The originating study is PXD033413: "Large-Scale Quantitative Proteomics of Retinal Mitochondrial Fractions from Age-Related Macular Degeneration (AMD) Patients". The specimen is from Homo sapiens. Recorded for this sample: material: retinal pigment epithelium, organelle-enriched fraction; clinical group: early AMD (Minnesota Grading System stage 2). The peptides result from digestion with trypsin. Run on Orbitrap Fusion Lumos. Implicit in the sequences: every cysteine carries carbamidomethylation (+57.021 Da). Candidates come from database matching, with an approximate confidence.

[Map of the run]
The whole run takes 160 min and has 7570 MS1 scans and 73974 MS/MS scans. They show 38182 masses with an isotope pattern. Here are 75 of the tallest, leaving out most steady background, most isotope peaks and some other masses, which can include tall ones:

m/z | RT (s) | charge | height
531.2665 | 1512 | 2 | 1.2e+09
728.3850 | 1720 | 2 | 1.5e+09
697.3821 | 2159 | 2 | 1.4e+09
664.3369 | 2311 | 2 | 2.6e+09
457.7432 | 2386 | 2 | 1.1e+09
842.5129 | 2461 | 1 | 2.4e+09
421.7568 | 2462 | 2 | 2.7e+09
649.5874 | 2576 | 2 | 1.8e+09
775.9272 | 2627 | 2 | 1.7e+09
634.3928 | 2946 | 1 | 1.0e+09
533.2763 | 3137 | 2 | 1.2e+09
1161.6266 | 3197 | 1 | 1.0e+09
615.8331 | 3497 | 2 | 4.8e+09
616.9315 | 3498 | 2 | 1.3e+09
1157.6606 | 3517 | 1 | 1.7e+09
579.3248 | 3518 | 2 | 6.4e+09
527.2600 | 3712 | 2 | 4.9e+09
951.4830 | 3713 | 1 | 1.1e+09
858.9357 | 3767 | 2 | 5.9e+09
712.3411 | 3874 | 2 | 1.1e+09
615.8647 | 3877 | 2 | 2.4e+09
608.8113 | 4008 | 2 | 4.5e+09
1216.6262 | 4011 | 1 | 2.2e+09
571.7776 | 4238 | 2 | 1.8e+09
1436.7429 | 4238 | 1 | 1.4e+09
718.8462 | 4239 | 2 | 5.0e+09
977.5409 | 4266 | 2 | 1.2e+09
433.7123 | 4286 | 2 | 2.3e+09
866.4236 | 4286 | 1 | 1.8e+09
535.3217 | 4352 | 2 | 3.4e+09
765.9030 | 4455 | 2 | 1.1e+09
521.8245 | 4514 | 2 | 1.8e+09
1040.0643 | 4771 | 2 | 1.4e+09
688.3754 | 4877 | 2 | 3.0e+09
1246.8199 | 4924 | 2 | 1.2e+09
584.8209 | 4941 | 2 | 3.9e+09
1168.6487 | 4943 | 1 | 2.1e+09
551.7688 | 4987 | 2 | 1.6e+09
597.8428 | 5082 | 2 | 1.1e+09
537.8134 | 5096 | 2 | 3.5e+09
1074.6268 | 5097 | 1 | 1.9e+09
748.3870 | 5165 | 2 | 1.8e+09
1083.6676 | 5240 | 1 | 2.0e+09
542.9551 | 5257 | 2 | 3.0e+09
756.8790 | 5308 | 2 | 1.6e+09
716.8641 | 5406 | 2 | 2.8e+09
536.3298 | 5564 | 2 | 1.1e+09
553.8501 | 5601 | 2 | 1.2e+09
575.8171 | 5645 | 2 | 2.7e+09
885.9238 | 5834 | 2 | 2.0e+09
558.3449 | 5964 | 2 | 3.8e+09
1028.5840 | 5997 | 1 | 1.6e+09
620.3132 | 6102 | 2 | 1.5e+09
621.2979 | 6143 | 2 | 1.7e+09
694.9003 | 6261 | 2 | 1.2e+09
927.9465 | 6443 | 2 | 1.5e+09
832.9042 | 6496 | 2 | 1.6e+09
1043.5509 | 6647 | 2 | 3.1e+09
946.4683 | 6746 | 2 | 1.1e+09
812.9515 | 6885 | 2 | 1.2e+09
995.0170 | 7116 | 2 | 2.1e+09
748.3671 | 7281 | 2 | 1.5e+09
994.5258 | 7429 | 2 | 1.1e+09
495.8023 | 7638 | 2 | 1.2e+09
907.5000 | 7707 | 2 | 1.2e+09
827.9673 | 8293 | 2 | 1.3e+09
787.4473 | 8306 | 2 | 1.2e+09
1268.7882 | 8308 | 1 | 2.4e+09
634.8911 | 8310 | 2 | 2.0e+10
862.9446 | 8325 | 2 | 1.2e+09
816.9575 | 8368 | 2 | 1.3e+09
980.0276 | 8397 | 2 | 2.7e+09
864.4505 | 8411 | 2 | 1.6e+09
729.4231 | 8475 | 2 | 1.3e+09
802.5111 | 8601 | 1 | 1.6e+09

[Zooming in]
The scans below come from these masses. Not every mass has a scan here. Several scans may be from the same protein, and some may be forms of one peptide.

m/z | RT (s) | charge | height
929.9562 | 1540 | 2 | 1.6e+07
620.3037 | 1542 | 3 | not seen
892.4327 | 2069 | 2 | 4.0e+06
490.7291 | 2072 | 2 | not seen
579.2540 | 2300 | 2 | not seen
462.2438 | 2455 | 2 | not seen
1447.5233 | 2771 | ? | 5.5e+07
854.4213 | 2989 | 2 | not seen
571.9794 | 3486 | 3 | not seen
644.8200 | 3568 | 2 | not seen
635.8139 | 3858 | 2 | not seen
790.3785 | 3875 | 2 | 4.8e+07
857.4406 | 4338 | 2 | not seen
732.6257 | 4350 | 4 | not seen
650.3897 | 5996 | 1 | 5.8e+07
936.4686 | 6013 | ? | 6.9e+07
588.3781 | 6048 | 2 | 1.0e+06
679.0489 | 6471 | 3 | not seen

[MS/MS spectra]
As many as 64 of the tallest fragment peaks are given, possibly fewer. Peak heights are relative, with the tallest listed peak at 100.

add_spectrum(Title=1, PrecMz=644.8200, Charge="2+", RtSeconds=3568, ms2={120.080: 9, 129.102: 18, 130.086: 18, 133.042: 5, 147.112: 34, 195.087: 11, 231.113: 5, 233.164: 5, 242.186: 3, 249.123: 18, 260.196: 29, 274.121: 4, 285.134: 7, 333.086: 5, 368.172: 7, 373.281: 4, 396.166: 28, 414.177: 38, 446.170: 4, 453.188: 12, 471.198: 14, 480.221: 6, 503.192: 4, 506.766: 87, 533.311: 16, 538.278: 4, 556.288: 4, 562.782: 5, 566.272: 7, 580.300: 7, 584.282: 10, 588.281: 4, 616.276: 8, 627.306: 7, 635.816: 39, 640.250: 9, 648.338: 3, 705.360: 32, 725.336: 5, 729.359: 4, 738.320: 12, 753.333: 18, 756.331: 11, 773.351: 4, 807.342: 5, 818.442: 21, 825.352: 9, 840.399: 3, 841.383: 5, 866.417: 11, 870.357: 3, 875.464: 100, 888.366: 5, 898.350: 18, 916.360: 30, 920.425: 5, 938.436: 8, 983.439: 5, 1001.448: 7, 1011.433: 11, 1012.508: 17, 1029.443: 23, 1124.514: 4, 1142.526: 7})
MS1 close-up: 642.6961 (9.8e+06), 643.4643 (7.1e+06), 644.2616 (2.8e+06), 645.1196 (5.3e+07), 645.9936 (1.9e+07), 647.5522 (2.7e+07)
Peptide call: EFHGLGDCIIK - 99%
Source protein: ADP/ATP translocase 1 (SLC25A4, P12235)
Fragment annotation: 875.464 [y8+] | 506.766 [y9++] | 635.816 [precursor-H2O++] | 414.177 [b3+] | 147.112 [y1+] | 705.360 [y6+] | 916.360 [b8+] | 260.196 [y2+] | 396.166 [b3-H2O+] | 1029.443 [b9+] | 818.442 [y7+] | 249.123 [a2+] | 129.102 [y1-H2O+] | 130.086 [y1-NH3+] | 898.350 [b8-H2O+] | 533.311 [y4+] | 471.198 [b4+] | 738.320 [b7-H2O+] | 453.188 [b4-H2O+] | 195.087 [internal-HG] | 756.331 [b7+] | 1011.433 [b9-H2O+] | 584.282 [b5+] | 120.080 [F immonium] | 566.272 [b5-H2O+] | 580.300 [y10++] | 1142.526 [b10+] | 285.134 [internal-FH] | 1001.448 [a9+] | 333.086 [internal-GDC] | 888.366 [a8+] | 133.042 [C(cam) immonium] | 446.170 [internal-LGDC] | 274.121 [internal-CI] | 373.281 [y3+] | 556.288 [a5+] | 1124.514 [b10-H2O+] | 242.186 [y2-H2O+] | 648.338 [y5+]

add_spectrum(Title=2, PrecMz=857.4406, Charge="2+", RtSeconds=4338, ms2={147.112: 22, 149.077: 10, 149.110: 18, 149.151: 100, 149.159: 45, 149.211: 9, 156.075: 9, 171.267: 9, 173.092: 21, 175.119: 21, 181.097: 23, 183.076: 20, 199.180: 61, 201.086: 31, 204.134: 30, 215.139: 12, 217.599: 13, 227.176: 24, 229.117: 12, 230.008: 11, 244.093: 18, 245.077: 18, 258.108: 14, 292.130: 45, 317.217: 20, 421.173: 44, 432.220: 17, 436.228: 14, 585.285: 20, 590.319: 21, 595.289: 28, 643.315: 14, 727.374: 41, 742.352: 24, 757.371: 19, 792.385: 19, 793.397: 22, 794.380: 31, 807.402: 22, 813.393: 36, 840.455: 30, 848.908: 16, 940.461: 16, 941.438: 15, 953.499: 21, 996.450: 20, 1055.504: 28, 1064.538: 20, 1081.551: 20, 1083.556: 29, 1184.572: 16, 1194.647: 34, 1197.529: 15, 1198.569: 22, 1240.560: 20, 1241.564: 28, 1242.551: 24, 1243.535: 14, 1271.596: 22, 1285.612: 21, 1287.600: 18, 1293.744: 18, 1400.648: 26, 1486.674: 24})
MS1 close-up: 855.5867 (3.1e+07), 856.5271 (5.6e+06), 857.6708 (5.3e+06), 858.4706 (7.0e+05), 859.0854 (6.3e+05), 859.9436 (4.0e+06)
Peptide call: YQEVIQELAQVEHK - 90%
Source protein: Zinc finger FYVE domain-containing protein 26 (ZFYVE26, Q68DK2)
Fragment annotation: 292.130 [b2+] | 421.173 [b3+] | 1194.647 [y10+] | 147.112 [y1+] | 953.499 [y8+] | 1064.538 [y9-NH3+] | 1081.551 [y9+] | 1184.572 [b10-H2O+]

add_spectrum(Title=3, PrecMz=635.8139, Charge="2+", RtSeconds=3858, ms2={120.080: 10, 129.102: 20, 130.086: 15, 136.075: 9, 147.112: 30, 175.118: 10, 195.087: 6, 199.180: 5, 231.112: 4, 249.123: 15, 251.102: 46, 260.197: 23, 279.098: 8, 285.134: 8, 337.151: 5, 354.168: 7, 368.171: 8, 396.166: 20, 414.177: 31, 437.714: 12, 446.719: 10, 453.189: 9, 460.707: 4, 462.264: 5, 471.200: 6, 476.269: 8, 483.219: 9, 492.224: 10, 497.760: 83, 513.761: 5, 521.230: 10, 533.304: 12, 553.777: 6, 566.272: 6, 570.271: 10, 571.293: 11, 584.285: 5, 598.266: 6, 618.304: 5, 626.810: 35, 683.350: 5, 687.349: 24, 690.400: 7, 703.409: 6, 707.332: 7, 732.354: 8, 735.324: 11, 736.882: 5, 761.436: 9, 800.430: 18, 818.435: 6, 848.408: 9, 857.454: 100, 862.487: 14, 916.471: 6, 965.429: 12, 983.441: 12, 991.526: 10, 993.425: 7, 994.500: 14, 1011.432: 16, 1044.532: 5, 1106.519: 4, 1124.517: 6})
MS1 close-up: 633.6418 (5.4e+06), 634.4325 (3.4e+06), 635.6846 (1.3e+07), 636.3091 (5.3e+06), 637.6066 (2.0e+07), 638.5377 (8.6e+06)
Relative to scan 1, the neutral mass is about 18.01 Da lighter. Recurring here: that scan's b3+, b4+, b5+, y1+ and y2+. Moved by the same mass: that scan's b9+ to 1011.432, b10+ to 1124.517, y6+ to 687.349, y7+ to 800.430, y8+ to 857.454.
Peptide call: EFHGLGD(-18.01)CIIK - 90%
Source protein: ADP/ATP translocase 1 (SLC25A4, P12235)
Fragment annotation: 857.454 [y8+] | 497.760 [y9++] | 626.810 [precursor-H2O++] | 414.177 [b3+] | 147.112 [y1+] | 687.349 [y6+] | 260.197 [y2+] | 129.102 [y1-H2O+] | 396.166 [b3-H2O+] | 800.430 [y7+] | 1011.432 [b9+] | 249.123 [a2+] | 130.086 [y1-NH3+] | 983.441 [a9+] | 571.293 [y10++] | 120.080 [F immonium] | 453.189 [b4-H2O+] | 285.134 [internal-FH] | 993.425 [b9-H2O+] | 195.087 [internal-HG] | 1124.517 [b10+] | 566.272 [b5-H2O+] | 471.200 [b4+] | 584.285 [b5+]

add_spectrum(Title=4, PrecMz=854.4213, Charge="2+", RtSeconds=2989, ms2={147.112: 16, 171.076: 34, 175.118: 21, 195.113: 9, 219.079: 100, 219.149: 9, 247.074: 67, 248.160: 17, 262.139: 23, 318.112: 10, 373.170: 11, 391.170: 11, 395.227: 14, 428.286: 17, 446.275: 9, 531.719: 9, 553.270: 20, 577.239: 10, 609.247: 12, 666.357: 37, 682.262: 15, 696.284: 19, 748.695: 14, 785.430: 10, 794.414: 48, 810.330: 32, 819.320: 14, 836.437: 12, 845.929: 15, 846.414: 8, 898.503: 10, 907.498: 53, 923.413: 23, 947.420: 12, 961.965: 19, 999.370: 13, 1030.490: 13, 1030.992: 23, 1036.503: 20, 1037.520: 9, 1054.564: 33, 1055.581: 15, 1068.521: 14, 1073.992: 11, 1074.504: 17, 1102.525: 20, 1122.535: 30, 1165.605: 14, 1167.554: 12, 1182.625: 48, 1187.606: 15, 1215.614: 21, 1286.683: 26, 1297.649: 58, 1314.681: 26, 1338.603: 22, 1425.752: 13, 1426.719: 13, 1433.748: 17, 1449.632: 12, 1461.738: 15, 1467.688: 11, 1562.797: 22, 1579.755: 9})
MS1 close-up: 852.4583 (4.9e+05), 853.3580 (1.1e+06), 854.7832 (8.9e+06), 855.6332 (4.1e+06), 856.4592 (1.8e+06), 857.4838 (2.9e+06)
Peptide call: KLQGNMLLNSSMEDK - 99%
Source protein: Ermin (ERMN, Q8TAM6)
Fragment annotation: 810.330 [y7+] | 262.139 [y2+] | 923.413 [y8+] | 1338.603 [y12+] | 1036.503 [y9+] | 696.284 [y6+] | 147.112 [y1+] | 1449.632 [y13-NH3+] | 609.247 [y5+] | 1167.554 [y10+] | 373.170 [y3-H2O+] | 785.430 [b7+] | 898.503 [b8+] | 1579.755 [y14+]
Probable second peptide in the scan: DMAPSHCAEHKDQFLQLSQYR [z=3] - 175.118 [y1+] | 247.074 [b2+] | 318.112 [b3+] | 553.270 [y4+] | 666.357 [y5+] | 794.414 [y6+] | 907.498 [y7+] | 999.370 [b9+] | 1054.564 [y8+] | 1182.625 [y9+] | 1297.649 [y10+] | 1425.752 [y11+] | 1562.797 [y12+]

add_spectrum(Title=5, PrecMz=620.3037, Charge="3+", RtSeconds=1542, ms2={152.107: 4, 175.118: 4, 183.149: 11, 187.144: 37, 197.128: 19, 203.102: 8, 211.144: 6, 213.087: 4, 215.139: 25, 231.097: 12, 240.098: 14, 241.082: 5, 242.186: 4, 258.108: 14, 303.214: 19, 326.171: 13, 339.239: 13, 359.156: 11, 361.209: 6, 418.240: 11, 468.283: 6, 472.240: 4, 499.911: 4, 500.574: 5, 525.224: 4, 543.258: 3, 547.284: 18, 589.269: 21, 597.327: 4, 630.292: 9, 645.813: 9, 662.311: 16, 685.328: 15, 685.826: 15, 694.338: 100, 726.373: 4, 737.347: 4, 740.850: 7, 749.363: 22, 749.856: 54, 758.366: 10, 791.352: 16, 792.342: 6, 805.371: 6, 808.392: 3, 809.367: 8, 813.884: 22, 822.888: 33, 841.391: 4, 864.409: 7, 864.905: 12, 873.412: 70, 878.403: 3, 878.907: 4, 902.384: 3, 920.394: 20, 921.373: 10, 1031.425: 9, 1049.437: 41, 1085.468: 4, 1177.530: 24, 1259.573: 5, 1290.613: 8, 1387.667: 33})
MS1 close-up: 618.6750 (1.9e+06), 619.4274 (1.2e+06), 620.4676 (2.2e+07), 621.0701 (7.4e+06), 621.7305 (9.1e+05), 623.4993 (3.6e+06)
Peptide call: ITEQPLKEEEDEDRK - 99%
Source protein: Ermin (ERMN, Q8TAM6)
Fragment annotation: 694.338 [y11++] | 873.412 [y14++] | 749.856 [y12-NH3++] | 1049.437 [y8+] | 187.144 [a2+] | 822.888 [y13++] | 1387.667 [y11+] | 215.139 [b2+] | 1177.530 [y9+] | 749.363 [y12-H2O++] | 813.884 [y13-H2O++] | 589.269 [y9++] | 920.394 [y7+] | 197.128 [b2-H2O+] | 303.214 [y2+] | 547.284 [y4+] | 791.352 [y6+] | 662.311 [y5+] | 685.826 [y11-NH3++] | 685.328 [y11-H2O++] | 258.108 [internal-EQ] | 240.098 [internal-EQ-H2O] | 326.171 [b3-H2O+] | 339.239 [internal-PLK] | 231.097 [internal-TE] | 864.905 [y14-NH3++] | 183.149 [internal-PL-CO] | 359.156 [internal-TEQ] | 418.240 [y3+] | 758.366 [y12++] | 1031.425 [y8-H2O+] | 645.813 [y10++] | 1290.613 [y10+] | 203.102 [internal-TE-CO] | 864.409 [y14-H2O++] | 211.144 [internal-PL] | 468.283 [internal-PLKE] | 242.186 [internal-LK] | 525.224 [y8++] | 213.087 [internal-TE-H2O] | 597.327 [internal-PLKEE] | 472.240 [b4+] | 902.384 [y7-H2O+]

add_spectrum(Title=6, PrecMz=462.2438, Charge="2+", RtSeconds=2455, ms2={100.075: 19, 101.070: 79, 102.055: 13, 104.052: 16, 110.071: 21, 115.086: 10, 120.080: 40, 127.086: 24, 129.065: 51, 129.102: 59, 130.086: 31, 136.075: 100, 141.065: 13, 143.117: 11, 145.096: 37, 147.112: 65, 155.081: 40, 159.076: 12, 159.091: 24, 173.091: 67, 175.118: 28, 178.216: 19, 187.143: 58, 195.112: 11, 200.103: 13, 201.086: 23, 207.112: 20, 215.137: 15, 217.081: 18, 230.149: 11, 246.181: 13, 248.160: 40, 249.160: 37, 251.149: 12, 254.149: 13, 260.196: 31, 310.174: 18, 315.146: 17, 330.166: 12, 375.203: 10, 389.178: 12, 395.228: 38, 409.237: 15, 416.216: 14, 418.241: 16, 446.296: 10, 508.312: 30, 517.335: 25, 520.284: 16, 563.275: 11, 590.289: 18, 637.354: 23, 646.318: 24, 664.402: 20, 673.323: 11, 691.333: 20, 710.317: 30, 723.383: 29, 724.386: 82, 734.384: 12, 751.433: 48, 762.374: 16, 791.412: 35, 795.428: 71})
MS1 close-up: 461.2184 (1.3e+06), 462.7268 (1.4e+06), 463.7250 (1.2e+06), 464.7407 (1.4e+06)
Peptide call: GAASELFTK - 99%
Source protein: Hydroxymethylglutaryl-CoA lyase, mitochondrial (HMGCL, P35914)
Fragment annotation: 724.386 [y6+] | 101.070 [a2+] | 795.428 [y7+] | 147.112 [y1+] | 129.102 [y1-H2O+] | 129.065 [b2+] | 120.080 [F immonium] | 248.160 [y2+] | 395.228 [y3+] | 130.086 [y1-NH3+] | 508.312 [y4+] | 637.354 [y5+] | 310.174 [y5-H2O++] | 102.055 [E immonium] | 200.103 [b3+] | 330.166 [internal-SEL] | 230.149 [y2-H2O+]

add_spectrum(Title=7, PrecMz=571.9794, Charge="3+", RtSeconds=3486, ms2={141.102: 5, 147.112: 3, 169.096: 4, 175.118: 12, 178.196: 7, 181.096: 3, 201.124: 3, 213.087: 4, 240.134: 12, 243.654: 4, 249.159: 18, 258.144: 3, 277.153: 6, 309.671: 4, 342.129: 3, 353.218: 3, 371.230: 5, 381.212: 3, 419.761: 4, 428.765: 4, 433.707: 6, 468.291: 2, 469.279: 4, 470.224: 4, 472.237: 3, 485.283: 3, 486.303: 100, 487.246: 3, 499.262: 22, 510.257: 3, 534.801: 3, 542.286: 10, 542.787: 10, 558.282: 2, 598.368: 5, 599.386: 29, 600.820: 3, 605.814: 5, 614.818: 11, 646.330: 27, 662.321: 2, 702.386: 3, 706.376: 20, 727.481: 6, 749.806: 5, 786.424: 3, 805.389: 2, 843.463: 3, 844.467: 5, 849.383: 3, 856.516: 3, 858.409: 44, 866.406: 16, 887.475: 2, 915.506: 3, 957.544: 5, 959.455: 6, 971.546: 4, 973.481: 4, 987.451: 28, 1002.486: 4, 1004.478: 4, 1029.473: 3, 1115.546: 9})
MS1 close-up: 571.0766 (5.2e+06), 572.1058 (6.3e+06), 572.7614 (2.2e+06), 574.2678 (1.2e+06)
Peptide call: LRNDFPDEKIPTLR - 99%
Source protein: Glycerophosphodiester phosphodiesterase 1 (GDE1, Q9NZC3)
Fragment annotation: 486.303 [y4+] | 858.409 [b7+] | 599.386 [y5+] | 987.451 [b8+] | 646.330 [b5+] | 499.262 [b4+] | 175.118 [y1+] | 240.134 [internal-EK-H2O] | 614.818 [b10++] | 1115.546 [b9+] | 959.455 [a8+] | 727.481 [y6+] | 605.814 [b10-H2O++] | 371.230 [internal-EKI] | 971.546 [y8+] | 428.765 [y7++] | 243.654 [y4++] | 213.087 [internal-PD] | 419.761 [y7-H2O++] | 469.279 [y4-NH3+] | 470.224 [internal-PDEK] | 342.129 [internal-PDE] | 856.516 [y7+] | 534.801 [y9++] | 258.144 [internal-EK] | 353.218 [internal-EKI-H2O] | 468.291 [y4-H2O+] | 558.282 [b9++]

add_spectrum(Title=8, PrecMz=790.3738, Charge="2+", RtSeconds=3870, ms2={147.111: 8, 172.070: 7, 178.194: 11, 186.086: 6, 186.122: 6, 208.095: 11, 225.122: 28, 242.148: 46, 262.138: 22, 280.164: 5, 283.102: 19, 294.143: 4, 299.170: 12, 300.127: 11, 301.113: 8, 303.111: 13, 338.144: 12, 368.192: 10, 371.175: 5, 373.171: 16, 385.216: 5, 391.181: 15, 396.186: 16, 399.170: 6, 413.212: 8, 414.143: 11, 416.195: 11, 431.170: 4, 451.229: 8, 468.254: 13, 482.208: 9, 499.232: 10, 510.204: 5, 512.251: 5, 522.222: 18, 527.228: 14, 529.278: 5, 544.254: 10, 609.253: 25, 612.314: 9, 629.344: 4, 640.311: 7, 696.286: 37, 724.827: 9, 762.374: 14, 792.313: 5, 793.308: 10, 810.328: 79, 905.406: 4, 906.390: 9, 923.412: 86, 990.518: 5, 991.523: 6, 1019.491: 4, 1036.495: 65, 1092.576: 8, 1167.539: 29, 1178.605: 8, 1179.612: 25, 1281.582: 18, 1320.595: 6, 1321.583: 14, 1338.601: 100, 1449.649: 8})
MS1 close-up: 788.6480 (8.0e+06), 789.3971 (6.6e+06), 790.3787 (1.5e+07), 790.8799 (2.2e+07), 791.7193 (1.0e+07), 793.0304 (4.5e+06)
Against scan 4, this peptide measures about 128.10 Da lighter. Shared peaks include that scan's y2+, y5+, y6+, y7+, y8+, y9+, y10+ and y12+.
Peptide call: LQGNMLLNSSMEDK - 99%
Source protein: Ermin (ERMN, Q8TAM6)
Fragment annotation: 1338.601 [y12+] | 923.412 [y8+] | 810.328 [y7+] | 1036.495 [y9+] | 242.148 [b2+] | 696.286 [y6+] | 1167.539 [y10+] | 225.122 [b2-NH3+] | 609.253 [y5+] | 262.138 [y2+] | 522.222 [y4+] | 1281.582 [y11+] | 373.171 [y3-H2O+] | 396.186 [b4-NH3+] | 391.181 [y3+] | 1321.583 [y12-NH3+] | 527.228 [b5-NH3+] | 303.111 [internal-GNM] | 299.170 [b3+] | 416.195 [internal-GNML] | 300.127 [internal-QGN] | 793.308 [y7-NH3+] | 544.254 [b5+] | 906.390 [y8-NH3+] | 724.827 [y13-H2O++] | 413.212 [b4+] | 147.111 [y1+] | 172.070 [internal-GN] | 640.311 [b6-NH3+] | 186.086 [internal-QG] | 1320.595 [y12-H2O+] | 792.313 [y7-H2O+] | 385.216 [a4+] | 431.170 [internal-QGNM] | 905.406 [y8-H2O+]

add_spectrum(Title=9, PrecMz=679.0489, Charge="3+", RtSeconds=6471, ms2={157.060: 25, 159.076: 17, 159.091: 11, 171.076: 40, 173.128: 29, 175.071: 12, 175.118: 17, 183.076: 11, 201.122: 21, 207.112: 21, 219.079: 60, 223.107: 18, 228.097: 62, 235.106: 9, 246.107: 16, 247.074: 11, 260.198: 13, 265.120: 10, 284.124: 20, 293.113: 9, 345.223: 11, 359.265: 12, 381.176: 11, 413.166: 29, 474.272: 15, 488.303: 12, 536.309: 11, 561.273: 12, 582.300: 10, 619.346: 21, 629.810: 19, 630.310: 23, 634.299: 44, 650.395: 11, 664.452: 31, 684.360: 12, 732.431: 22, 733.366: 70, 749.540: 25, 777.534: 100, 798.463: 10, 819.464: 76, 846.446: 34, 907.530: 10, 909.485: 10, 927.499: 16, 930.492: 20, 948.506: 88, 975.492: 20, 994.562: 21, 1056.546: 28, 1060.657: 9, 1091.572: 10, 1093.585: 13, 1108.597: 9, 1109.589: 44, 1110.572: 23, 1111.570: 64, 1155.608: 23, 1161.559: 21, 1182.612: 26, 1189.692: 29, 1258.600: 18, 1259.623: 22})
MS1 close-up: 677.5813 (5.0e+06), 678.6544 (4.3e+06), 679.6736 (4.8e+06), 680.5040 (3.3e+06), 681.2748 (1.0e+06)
Peptide call: ILRPALLPGEEIVCEGLR - 99%
Source protein: Myotubularin-related protein 13 (SBF2, Q86WG5)
Fragment annotation: 777.534 [b7+] | 733.366 [y6+] | 634.299 [y5+] | 846.446 [y7+] | 664.452 [b6+] | 413.166 [internal-PGEE] | 1189.692 [b11+] | 749.540 [a7+] | 630.310 [y11++ iso1] | 1161.559 [y10+] | 284.124 [internal-PGE] | 975.492 [y8+] | 629.810 [y11++] | 1258.600 [y11+] | 175.118 [y1+] | 474.272 [y4+] | 345.223 [y3+] | 1060.657 [b10+]
Probable second peptide in the scan: SSAYESLMEIVK [z=2] - 175.071 [b2+] | 246.107 [b3+] | 359.265 [y3+] | 619.346 [y5+] | 732.431 [y6+] | 819.464 [y7+] | 948.506 [y8+] | 1111.570 [y9+] | 1182.612 [y10+]

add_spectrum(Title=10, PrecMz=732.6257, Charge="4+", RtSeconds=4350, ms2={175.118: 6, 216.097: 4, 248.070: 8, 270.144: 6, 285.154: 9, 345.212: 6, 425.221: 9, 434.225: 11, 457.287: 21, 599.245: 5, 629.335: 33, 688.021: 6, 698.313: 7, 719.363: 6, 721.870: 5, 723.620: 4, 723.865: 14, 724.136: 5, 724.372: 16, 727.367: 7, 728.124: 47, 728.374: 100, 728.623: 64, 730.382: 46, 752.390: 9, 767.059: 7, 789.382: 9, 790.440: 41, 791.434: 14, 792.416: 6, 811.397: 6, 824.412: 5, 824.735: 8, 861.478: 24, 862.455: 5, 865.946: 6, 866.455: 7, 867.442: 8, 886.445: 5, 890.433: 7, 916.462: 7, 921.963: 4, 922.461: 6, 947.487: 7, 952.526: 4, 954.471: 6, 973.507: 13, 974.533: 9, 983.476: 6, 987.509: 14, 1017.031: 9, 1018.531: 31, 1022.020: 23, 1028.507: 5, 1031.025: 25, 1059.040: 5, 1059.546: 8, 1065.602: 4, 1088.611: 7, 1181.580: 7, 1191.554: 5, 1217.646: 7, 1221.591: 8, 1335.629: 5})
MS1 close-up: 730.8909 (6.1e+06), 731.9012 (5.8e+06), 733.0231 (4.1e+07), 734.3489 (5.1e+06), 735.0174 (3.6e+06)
Peptide call: (-17.03)-QTDRDVITALTHRPWSLSHTGDGKPR - 99%
Source protein: Glycerophosphodiester phosphodiesterase 1 (GDE1, Q9NZC3)
Fragment annotation: 728.374 [precursor-NH3++++] | 728.623 [precursor-NH3++++ iso1] | 728.124 [precursor-H2O++++] | 730.382 [y7+] | 629.335 [y6+] | 1031.025 [b18++] | 1022.020 [b18-H2O++] | 457.287 [y4+] | 987.509 [b17++] | 434.225 [y8++] | 425.221 [y8-H2O++] | 1059.546 [y19++ iso1] | 867.442 [y8+] | 698.313 [b6+] | 916.462 [y16++] | 767.059 [b20+++] | 983.476 [b9+] | 175.118 [y1+] | 811.397 [b7+] | 719.363 [y13++] | 954.471 [y9+] | 922.461 [b16-NH3++] | 865.946 [y15++] | 824.412 [b22+++] | 599.245 [b5+] | 1059.040 [y19++] | 921.963 [b16-H2O++]
Probable second peptide in the scan: SCENLAPFNTALK [z=2] - 248.070 [b2+] | 790.440 [y7+] | 861.478 [y8+] | 1088.611 [y10+] | 1217.646 [y11+]

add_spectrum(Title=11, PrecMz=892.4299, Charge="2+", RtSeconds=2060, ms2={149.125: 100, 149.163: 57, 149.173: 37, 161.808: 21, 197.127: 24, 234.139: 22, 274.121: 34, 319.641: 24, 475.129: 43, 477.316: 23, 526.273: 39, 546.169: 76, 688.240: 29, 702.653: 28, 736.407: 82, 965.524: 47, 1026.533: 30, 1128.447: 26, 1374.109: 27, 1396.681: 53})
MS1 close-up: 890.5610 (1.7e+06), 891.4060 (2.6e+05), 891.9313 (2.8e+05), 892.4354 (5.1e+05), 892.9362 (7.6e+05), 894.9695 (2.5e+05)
Peptide call: ICGTGGCLASAPLHQNK - 90%
Source protein: SPRY domain-containing protein 7 (SPRYD7, Q5W111)
Fragment annotation: 736.407 [y6+] | 965.524 [y9+] | 526.273 [y4+] | 274.121 [b2+]

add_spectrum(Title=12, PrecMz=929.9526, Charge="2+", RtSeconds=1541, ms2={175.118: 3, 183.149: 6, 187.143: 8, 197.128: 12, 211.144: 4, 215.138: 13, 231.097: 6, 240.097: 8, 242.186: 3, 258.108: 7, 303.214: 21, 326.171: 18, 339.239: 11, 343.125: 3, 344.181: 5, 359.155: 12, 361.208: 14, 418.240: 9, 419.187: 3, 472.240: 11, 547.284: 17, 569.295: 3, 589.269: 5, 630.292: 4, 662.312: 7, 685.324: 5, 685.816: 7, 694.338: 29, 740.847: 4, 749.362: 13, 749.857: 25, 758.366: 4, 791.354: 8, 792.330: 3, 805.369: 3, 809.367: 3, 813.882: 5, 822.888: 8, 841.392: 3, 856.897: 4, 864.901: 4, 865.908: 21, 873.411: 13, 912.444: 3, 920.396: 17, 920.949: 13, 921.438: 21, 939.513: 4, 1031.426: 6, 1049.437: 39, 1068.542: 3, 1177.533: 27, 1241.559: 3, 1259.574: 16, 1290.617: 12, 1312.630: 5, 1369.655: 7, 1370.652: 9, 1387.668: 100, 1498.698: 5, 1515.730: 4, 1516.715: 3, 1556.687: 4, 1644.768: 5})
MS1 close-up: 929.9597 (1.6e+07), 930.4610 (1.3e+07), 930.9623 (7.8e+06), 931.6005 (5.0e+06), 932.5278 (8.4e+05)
The same neutral mass as scan 5, in a different charge state and at about the same time. Recurring here: that scan's y9+, y9++, y10+, y11+, y11++, y12++, y13++ and y14++.
Peptide call: ITEQPLKEEEDEDRK - 99%
Source protein: Ermin (ERMN, Q8TAM6)
Fragment annotation: 1387.668 [y11+] | 1049.437 [y8+] | 694.338 [y11++] | 1177.533 [y9+] | 749.857 [y12-NH3++] | 303.214 [y2+] | 921.438 [precursor-NH3++] | 326.171 [b3-H2O+] | 920.396 [y7+] | 547.284 [y4+] | 920.949 [precursor-H2O++] | 873.411 [y14++] | 749.362 [y12-H2O++] | 215.138 [b2+] | 197.128 [b2-H2O+] | 1290.617 [y10+] | 359.155 [internal-TEQ] | 339.239 [internal-PLK] | 472.240 [b4+] | 1370.652 [y11-NH3+] | 418.240 [y3+] | 791.354 [y6+] | 187.143 [a2+] | 240.097 [internal-EQ-H2O] | 822.888 [y13++] | 258.108 [internal-EQ] | 662.312 [y5+] | 1369.655 [y11-H2O+] | 1031.426 [y8-H2O+] | 231.097 [internal-TE] | 183.149 [internal-PL-CO] | 589.269 [y9++] | 1312.630 [b11+] | 344.181 [b3+] | 1644.768 [y13+] | 1498.698 [y12-NH3+] | 813.882 [y13-H2O++] | 758.366 [y12++] | 211.144 [internal-PL] | 856.897 [b14++] | 939.513 [b8+] | 1515.730 [y12+] | 864.901 [y14-NH3++] | 1556.687 [b13+] | 569.295 [b5+] | 242.186 [internal-LK]

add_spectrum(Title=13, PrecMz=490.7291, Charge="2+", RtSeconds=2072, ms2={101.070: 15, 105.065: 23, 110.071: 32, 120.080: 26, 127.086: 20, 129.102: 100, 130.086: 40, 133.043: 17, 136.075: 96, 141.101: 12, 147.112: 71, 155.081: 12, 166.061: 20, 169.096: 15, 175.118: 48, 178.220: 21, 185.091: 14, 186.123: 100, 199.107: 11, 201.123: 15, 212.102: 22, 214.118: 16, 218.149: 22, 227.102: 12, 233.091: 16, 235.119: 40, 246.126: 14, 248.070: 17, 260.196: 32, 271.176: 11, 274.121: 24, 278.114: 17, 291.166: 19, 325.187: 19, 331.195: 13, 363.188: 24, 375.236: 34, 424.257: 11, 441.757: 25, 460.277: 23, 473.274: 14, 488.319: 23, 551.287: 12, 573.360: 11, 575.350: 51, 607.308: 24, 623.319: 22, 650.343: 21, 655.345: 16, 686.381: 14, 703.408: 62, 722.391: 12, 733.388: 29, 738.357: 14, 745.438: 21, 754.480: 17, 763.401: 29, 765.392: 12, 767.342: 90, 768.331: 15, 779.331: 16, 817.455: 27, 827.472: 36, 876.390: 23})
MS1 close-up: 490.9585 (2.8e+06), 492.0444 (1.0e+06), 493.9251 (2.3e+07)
Peptide call: SCCLAEIK - 90%
Source protein: Guanine nucleotide exchange factor VAV3 (VAV3, Q9UKW4)
Fragment annotation: 129.102 [y1-H2O+] | 147.112 [y1+] | 130.086 [y1-NH3+] | 260.196 [y2+] | 733.388 [y6+] | 876.390 [y7-NH3+] | 460.277 [y4+] | 133.043 [C(cam) immonium] | 248.070 [b2+] | 573.360 [y5+]

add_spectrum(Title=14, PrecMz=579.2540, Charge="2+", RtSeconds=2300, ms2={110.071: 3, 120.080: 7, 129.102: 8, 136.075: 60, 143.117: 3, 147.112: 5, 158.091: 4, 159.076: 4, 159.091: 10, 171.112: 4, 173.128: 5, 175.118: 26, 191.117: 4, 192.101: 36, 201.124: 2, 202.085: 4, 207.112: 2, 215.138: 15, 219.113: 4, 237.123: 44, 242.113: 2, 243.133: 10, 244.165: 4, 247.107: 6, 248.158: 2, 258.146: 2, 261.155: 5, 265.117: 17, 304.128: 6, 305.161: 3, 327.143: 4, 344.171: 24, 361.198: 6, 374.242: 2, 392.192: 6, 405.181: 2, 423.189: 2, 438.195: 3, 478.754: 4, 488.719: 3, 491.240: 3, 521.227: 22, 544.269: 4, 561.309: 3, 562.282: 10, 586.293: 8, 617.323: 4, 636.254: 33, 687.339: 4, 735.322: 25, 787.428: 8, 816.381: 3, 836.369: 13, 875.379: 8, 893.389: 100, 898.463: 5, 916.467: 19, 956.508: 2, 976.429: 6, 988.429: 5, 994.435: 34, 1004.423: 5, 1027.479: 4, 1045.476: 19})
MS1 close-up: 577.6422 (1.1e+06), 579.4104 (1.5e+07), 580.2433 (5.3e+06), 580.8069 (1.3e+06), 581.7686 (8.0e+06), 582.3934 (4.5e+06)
Peptide call: YTGTVDCWR - 99%
Source protein: ADP/ATP translocase 1 (SLC25A4, P12235) (or a close relative)
Fragment annotation: 893.389 [y7+] | 136.075 [Y immonium] | 237.123 [a2+] | 994.435 [y8+] | 636.254 [y4+] | 175.118 [y1+] | 735.322 [y5+] | 344.171 [y2-NH3+] | 521.227 [y3+] | 265.117 [b2+] | 836.369 [y6+] | 159.091 [W immonium] | 875.379 [y7-H2O+] | 304.128 [b3-H2O+] | 361.198 [y2+] | 976.429 [y8-H2O+] | 247.107 [b2-H2O+] | 173.128 [internal-TV-CO] | 159.076 [internal-TG] | 158.091 [y1-NH3+] | 488.719 [y8-H2O++] | 438.195 [y7-H2O++] | 423.189 [b4+] | 201.124 [internal-TV] | 258.146 [internal-GTV]

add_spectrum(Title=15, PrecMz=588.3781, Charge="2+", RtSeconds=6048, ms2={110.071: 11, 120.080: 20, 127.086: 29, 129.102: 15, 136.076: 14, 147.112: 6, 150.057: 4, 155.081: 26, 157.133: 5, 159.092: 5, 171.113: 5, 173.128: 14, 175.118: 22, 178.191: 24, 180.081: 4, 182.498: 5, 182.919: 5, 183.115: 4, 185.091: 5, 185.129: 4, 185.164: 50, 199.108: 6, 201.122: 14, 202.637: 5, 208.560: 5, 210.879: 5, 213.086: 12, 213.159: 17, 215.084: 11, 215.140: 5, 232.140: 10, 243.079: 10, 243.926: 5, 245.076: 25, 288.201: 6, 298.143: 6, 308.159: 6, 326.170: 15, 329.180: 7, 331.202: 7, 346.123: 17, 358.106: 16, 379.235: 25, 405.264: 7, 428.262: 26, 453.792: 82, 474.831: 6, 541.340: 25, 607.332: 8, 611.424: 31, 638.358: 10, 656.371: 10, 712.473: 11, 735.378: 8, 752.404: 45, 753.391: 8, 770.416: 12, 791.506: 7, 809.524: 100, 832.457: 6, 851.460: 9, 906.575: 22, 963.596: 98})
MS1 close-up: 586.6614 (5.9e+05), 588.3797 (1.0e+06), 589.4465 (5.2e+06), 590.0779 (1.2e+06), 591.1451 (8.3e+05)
Peptide call: VLGPPTPLILR - 99%
Source protein: Contactin-4 (CNTN4, Q8IWV2)
Fragment annotation: 809.524 [y7+] | 963.596 [y9+] | 453.792 [y8++] | 185.164 [a2+] | 611.424 [y5+] | 127.086 [internal-GP-CO] | 155.081 [internal-GP] | 175.118 [y1+] | 906.575 [y8+] | 213.159 [b2+] | 712.473 [y6+] | 405.264 [y7++] | 791.506 [y7-H2O+] | 288.201 [y2+] | 199.108 [internal-PT] | 171.113 [internal-LG]

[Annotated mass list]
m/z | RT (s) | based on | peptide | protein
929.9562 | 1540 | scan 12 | ITEQPLKEEEDEDRK | ERMN
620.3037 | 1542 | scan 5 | ITEQPLKEEEDEDRK | ERMN
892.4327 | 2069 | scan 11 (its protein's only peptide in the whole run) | ICGTGGCLASAPLHQNK | SPRYD7 (rests on one peptide)
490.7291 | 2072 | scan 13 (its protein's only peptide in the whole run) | SCCLAEIK | VAV3 (rests on one peptide)
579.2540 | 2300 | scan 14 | YTGTVDCWR | SLC25A4 (or a close relative)
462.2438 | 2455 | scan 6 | GAASELFTK | HMGCL
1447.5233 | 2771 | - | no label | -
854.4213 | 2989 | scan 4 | KLQGNMLLNSSMEDK | ERMN
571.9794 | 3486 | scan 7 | LRNDFPDEKIPTLR | GDE1
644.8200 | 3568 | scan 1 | EFHGLGDCIIK | SLC25A4
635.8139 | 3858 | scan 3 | EFHGLGD(-18.01)CIIK | SLC25A4
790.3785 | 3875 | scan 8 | LQGNMLLNSSMEDK | ERMN
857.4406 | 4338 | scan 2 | YQEVIQELAQVEHK | ZFYVE26
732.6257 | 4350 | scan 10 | (-17.03)-QTDRDVITALTHRPWSLSHTGDGKPR | GDE1
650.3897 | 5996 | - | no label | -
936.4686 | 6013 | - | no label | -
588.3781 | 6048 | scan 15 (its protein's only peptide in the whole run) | VLGPPTPLILR | CNTN4 (rests on one peptide)
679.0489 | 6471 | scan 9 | ILRPALLPGEEIVCEGLR | SBF2

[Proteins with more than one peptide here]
- Scans 1, 3 and 14: 2 peptides of ADP/ATP translocase 1 (SLC25A4, P12235). These scans cover residues 153-163 and 251-259 of its 298 residues. 1 of the peptides could also come from a close relative.
- Scans 4, 5, 8 and 12: 3 peptides of Ermin (ERMN, Q8TAM6). These scans cover residues 63-77 and 134-148 of its 284 residues.
- Scans 7 and 10: 2 peptides of Glycerophosphodiester phosphodiesterase 1 (GDE1, Q9NZC3). These scans cover residues 145-158 and 215-240 of its 331 residues.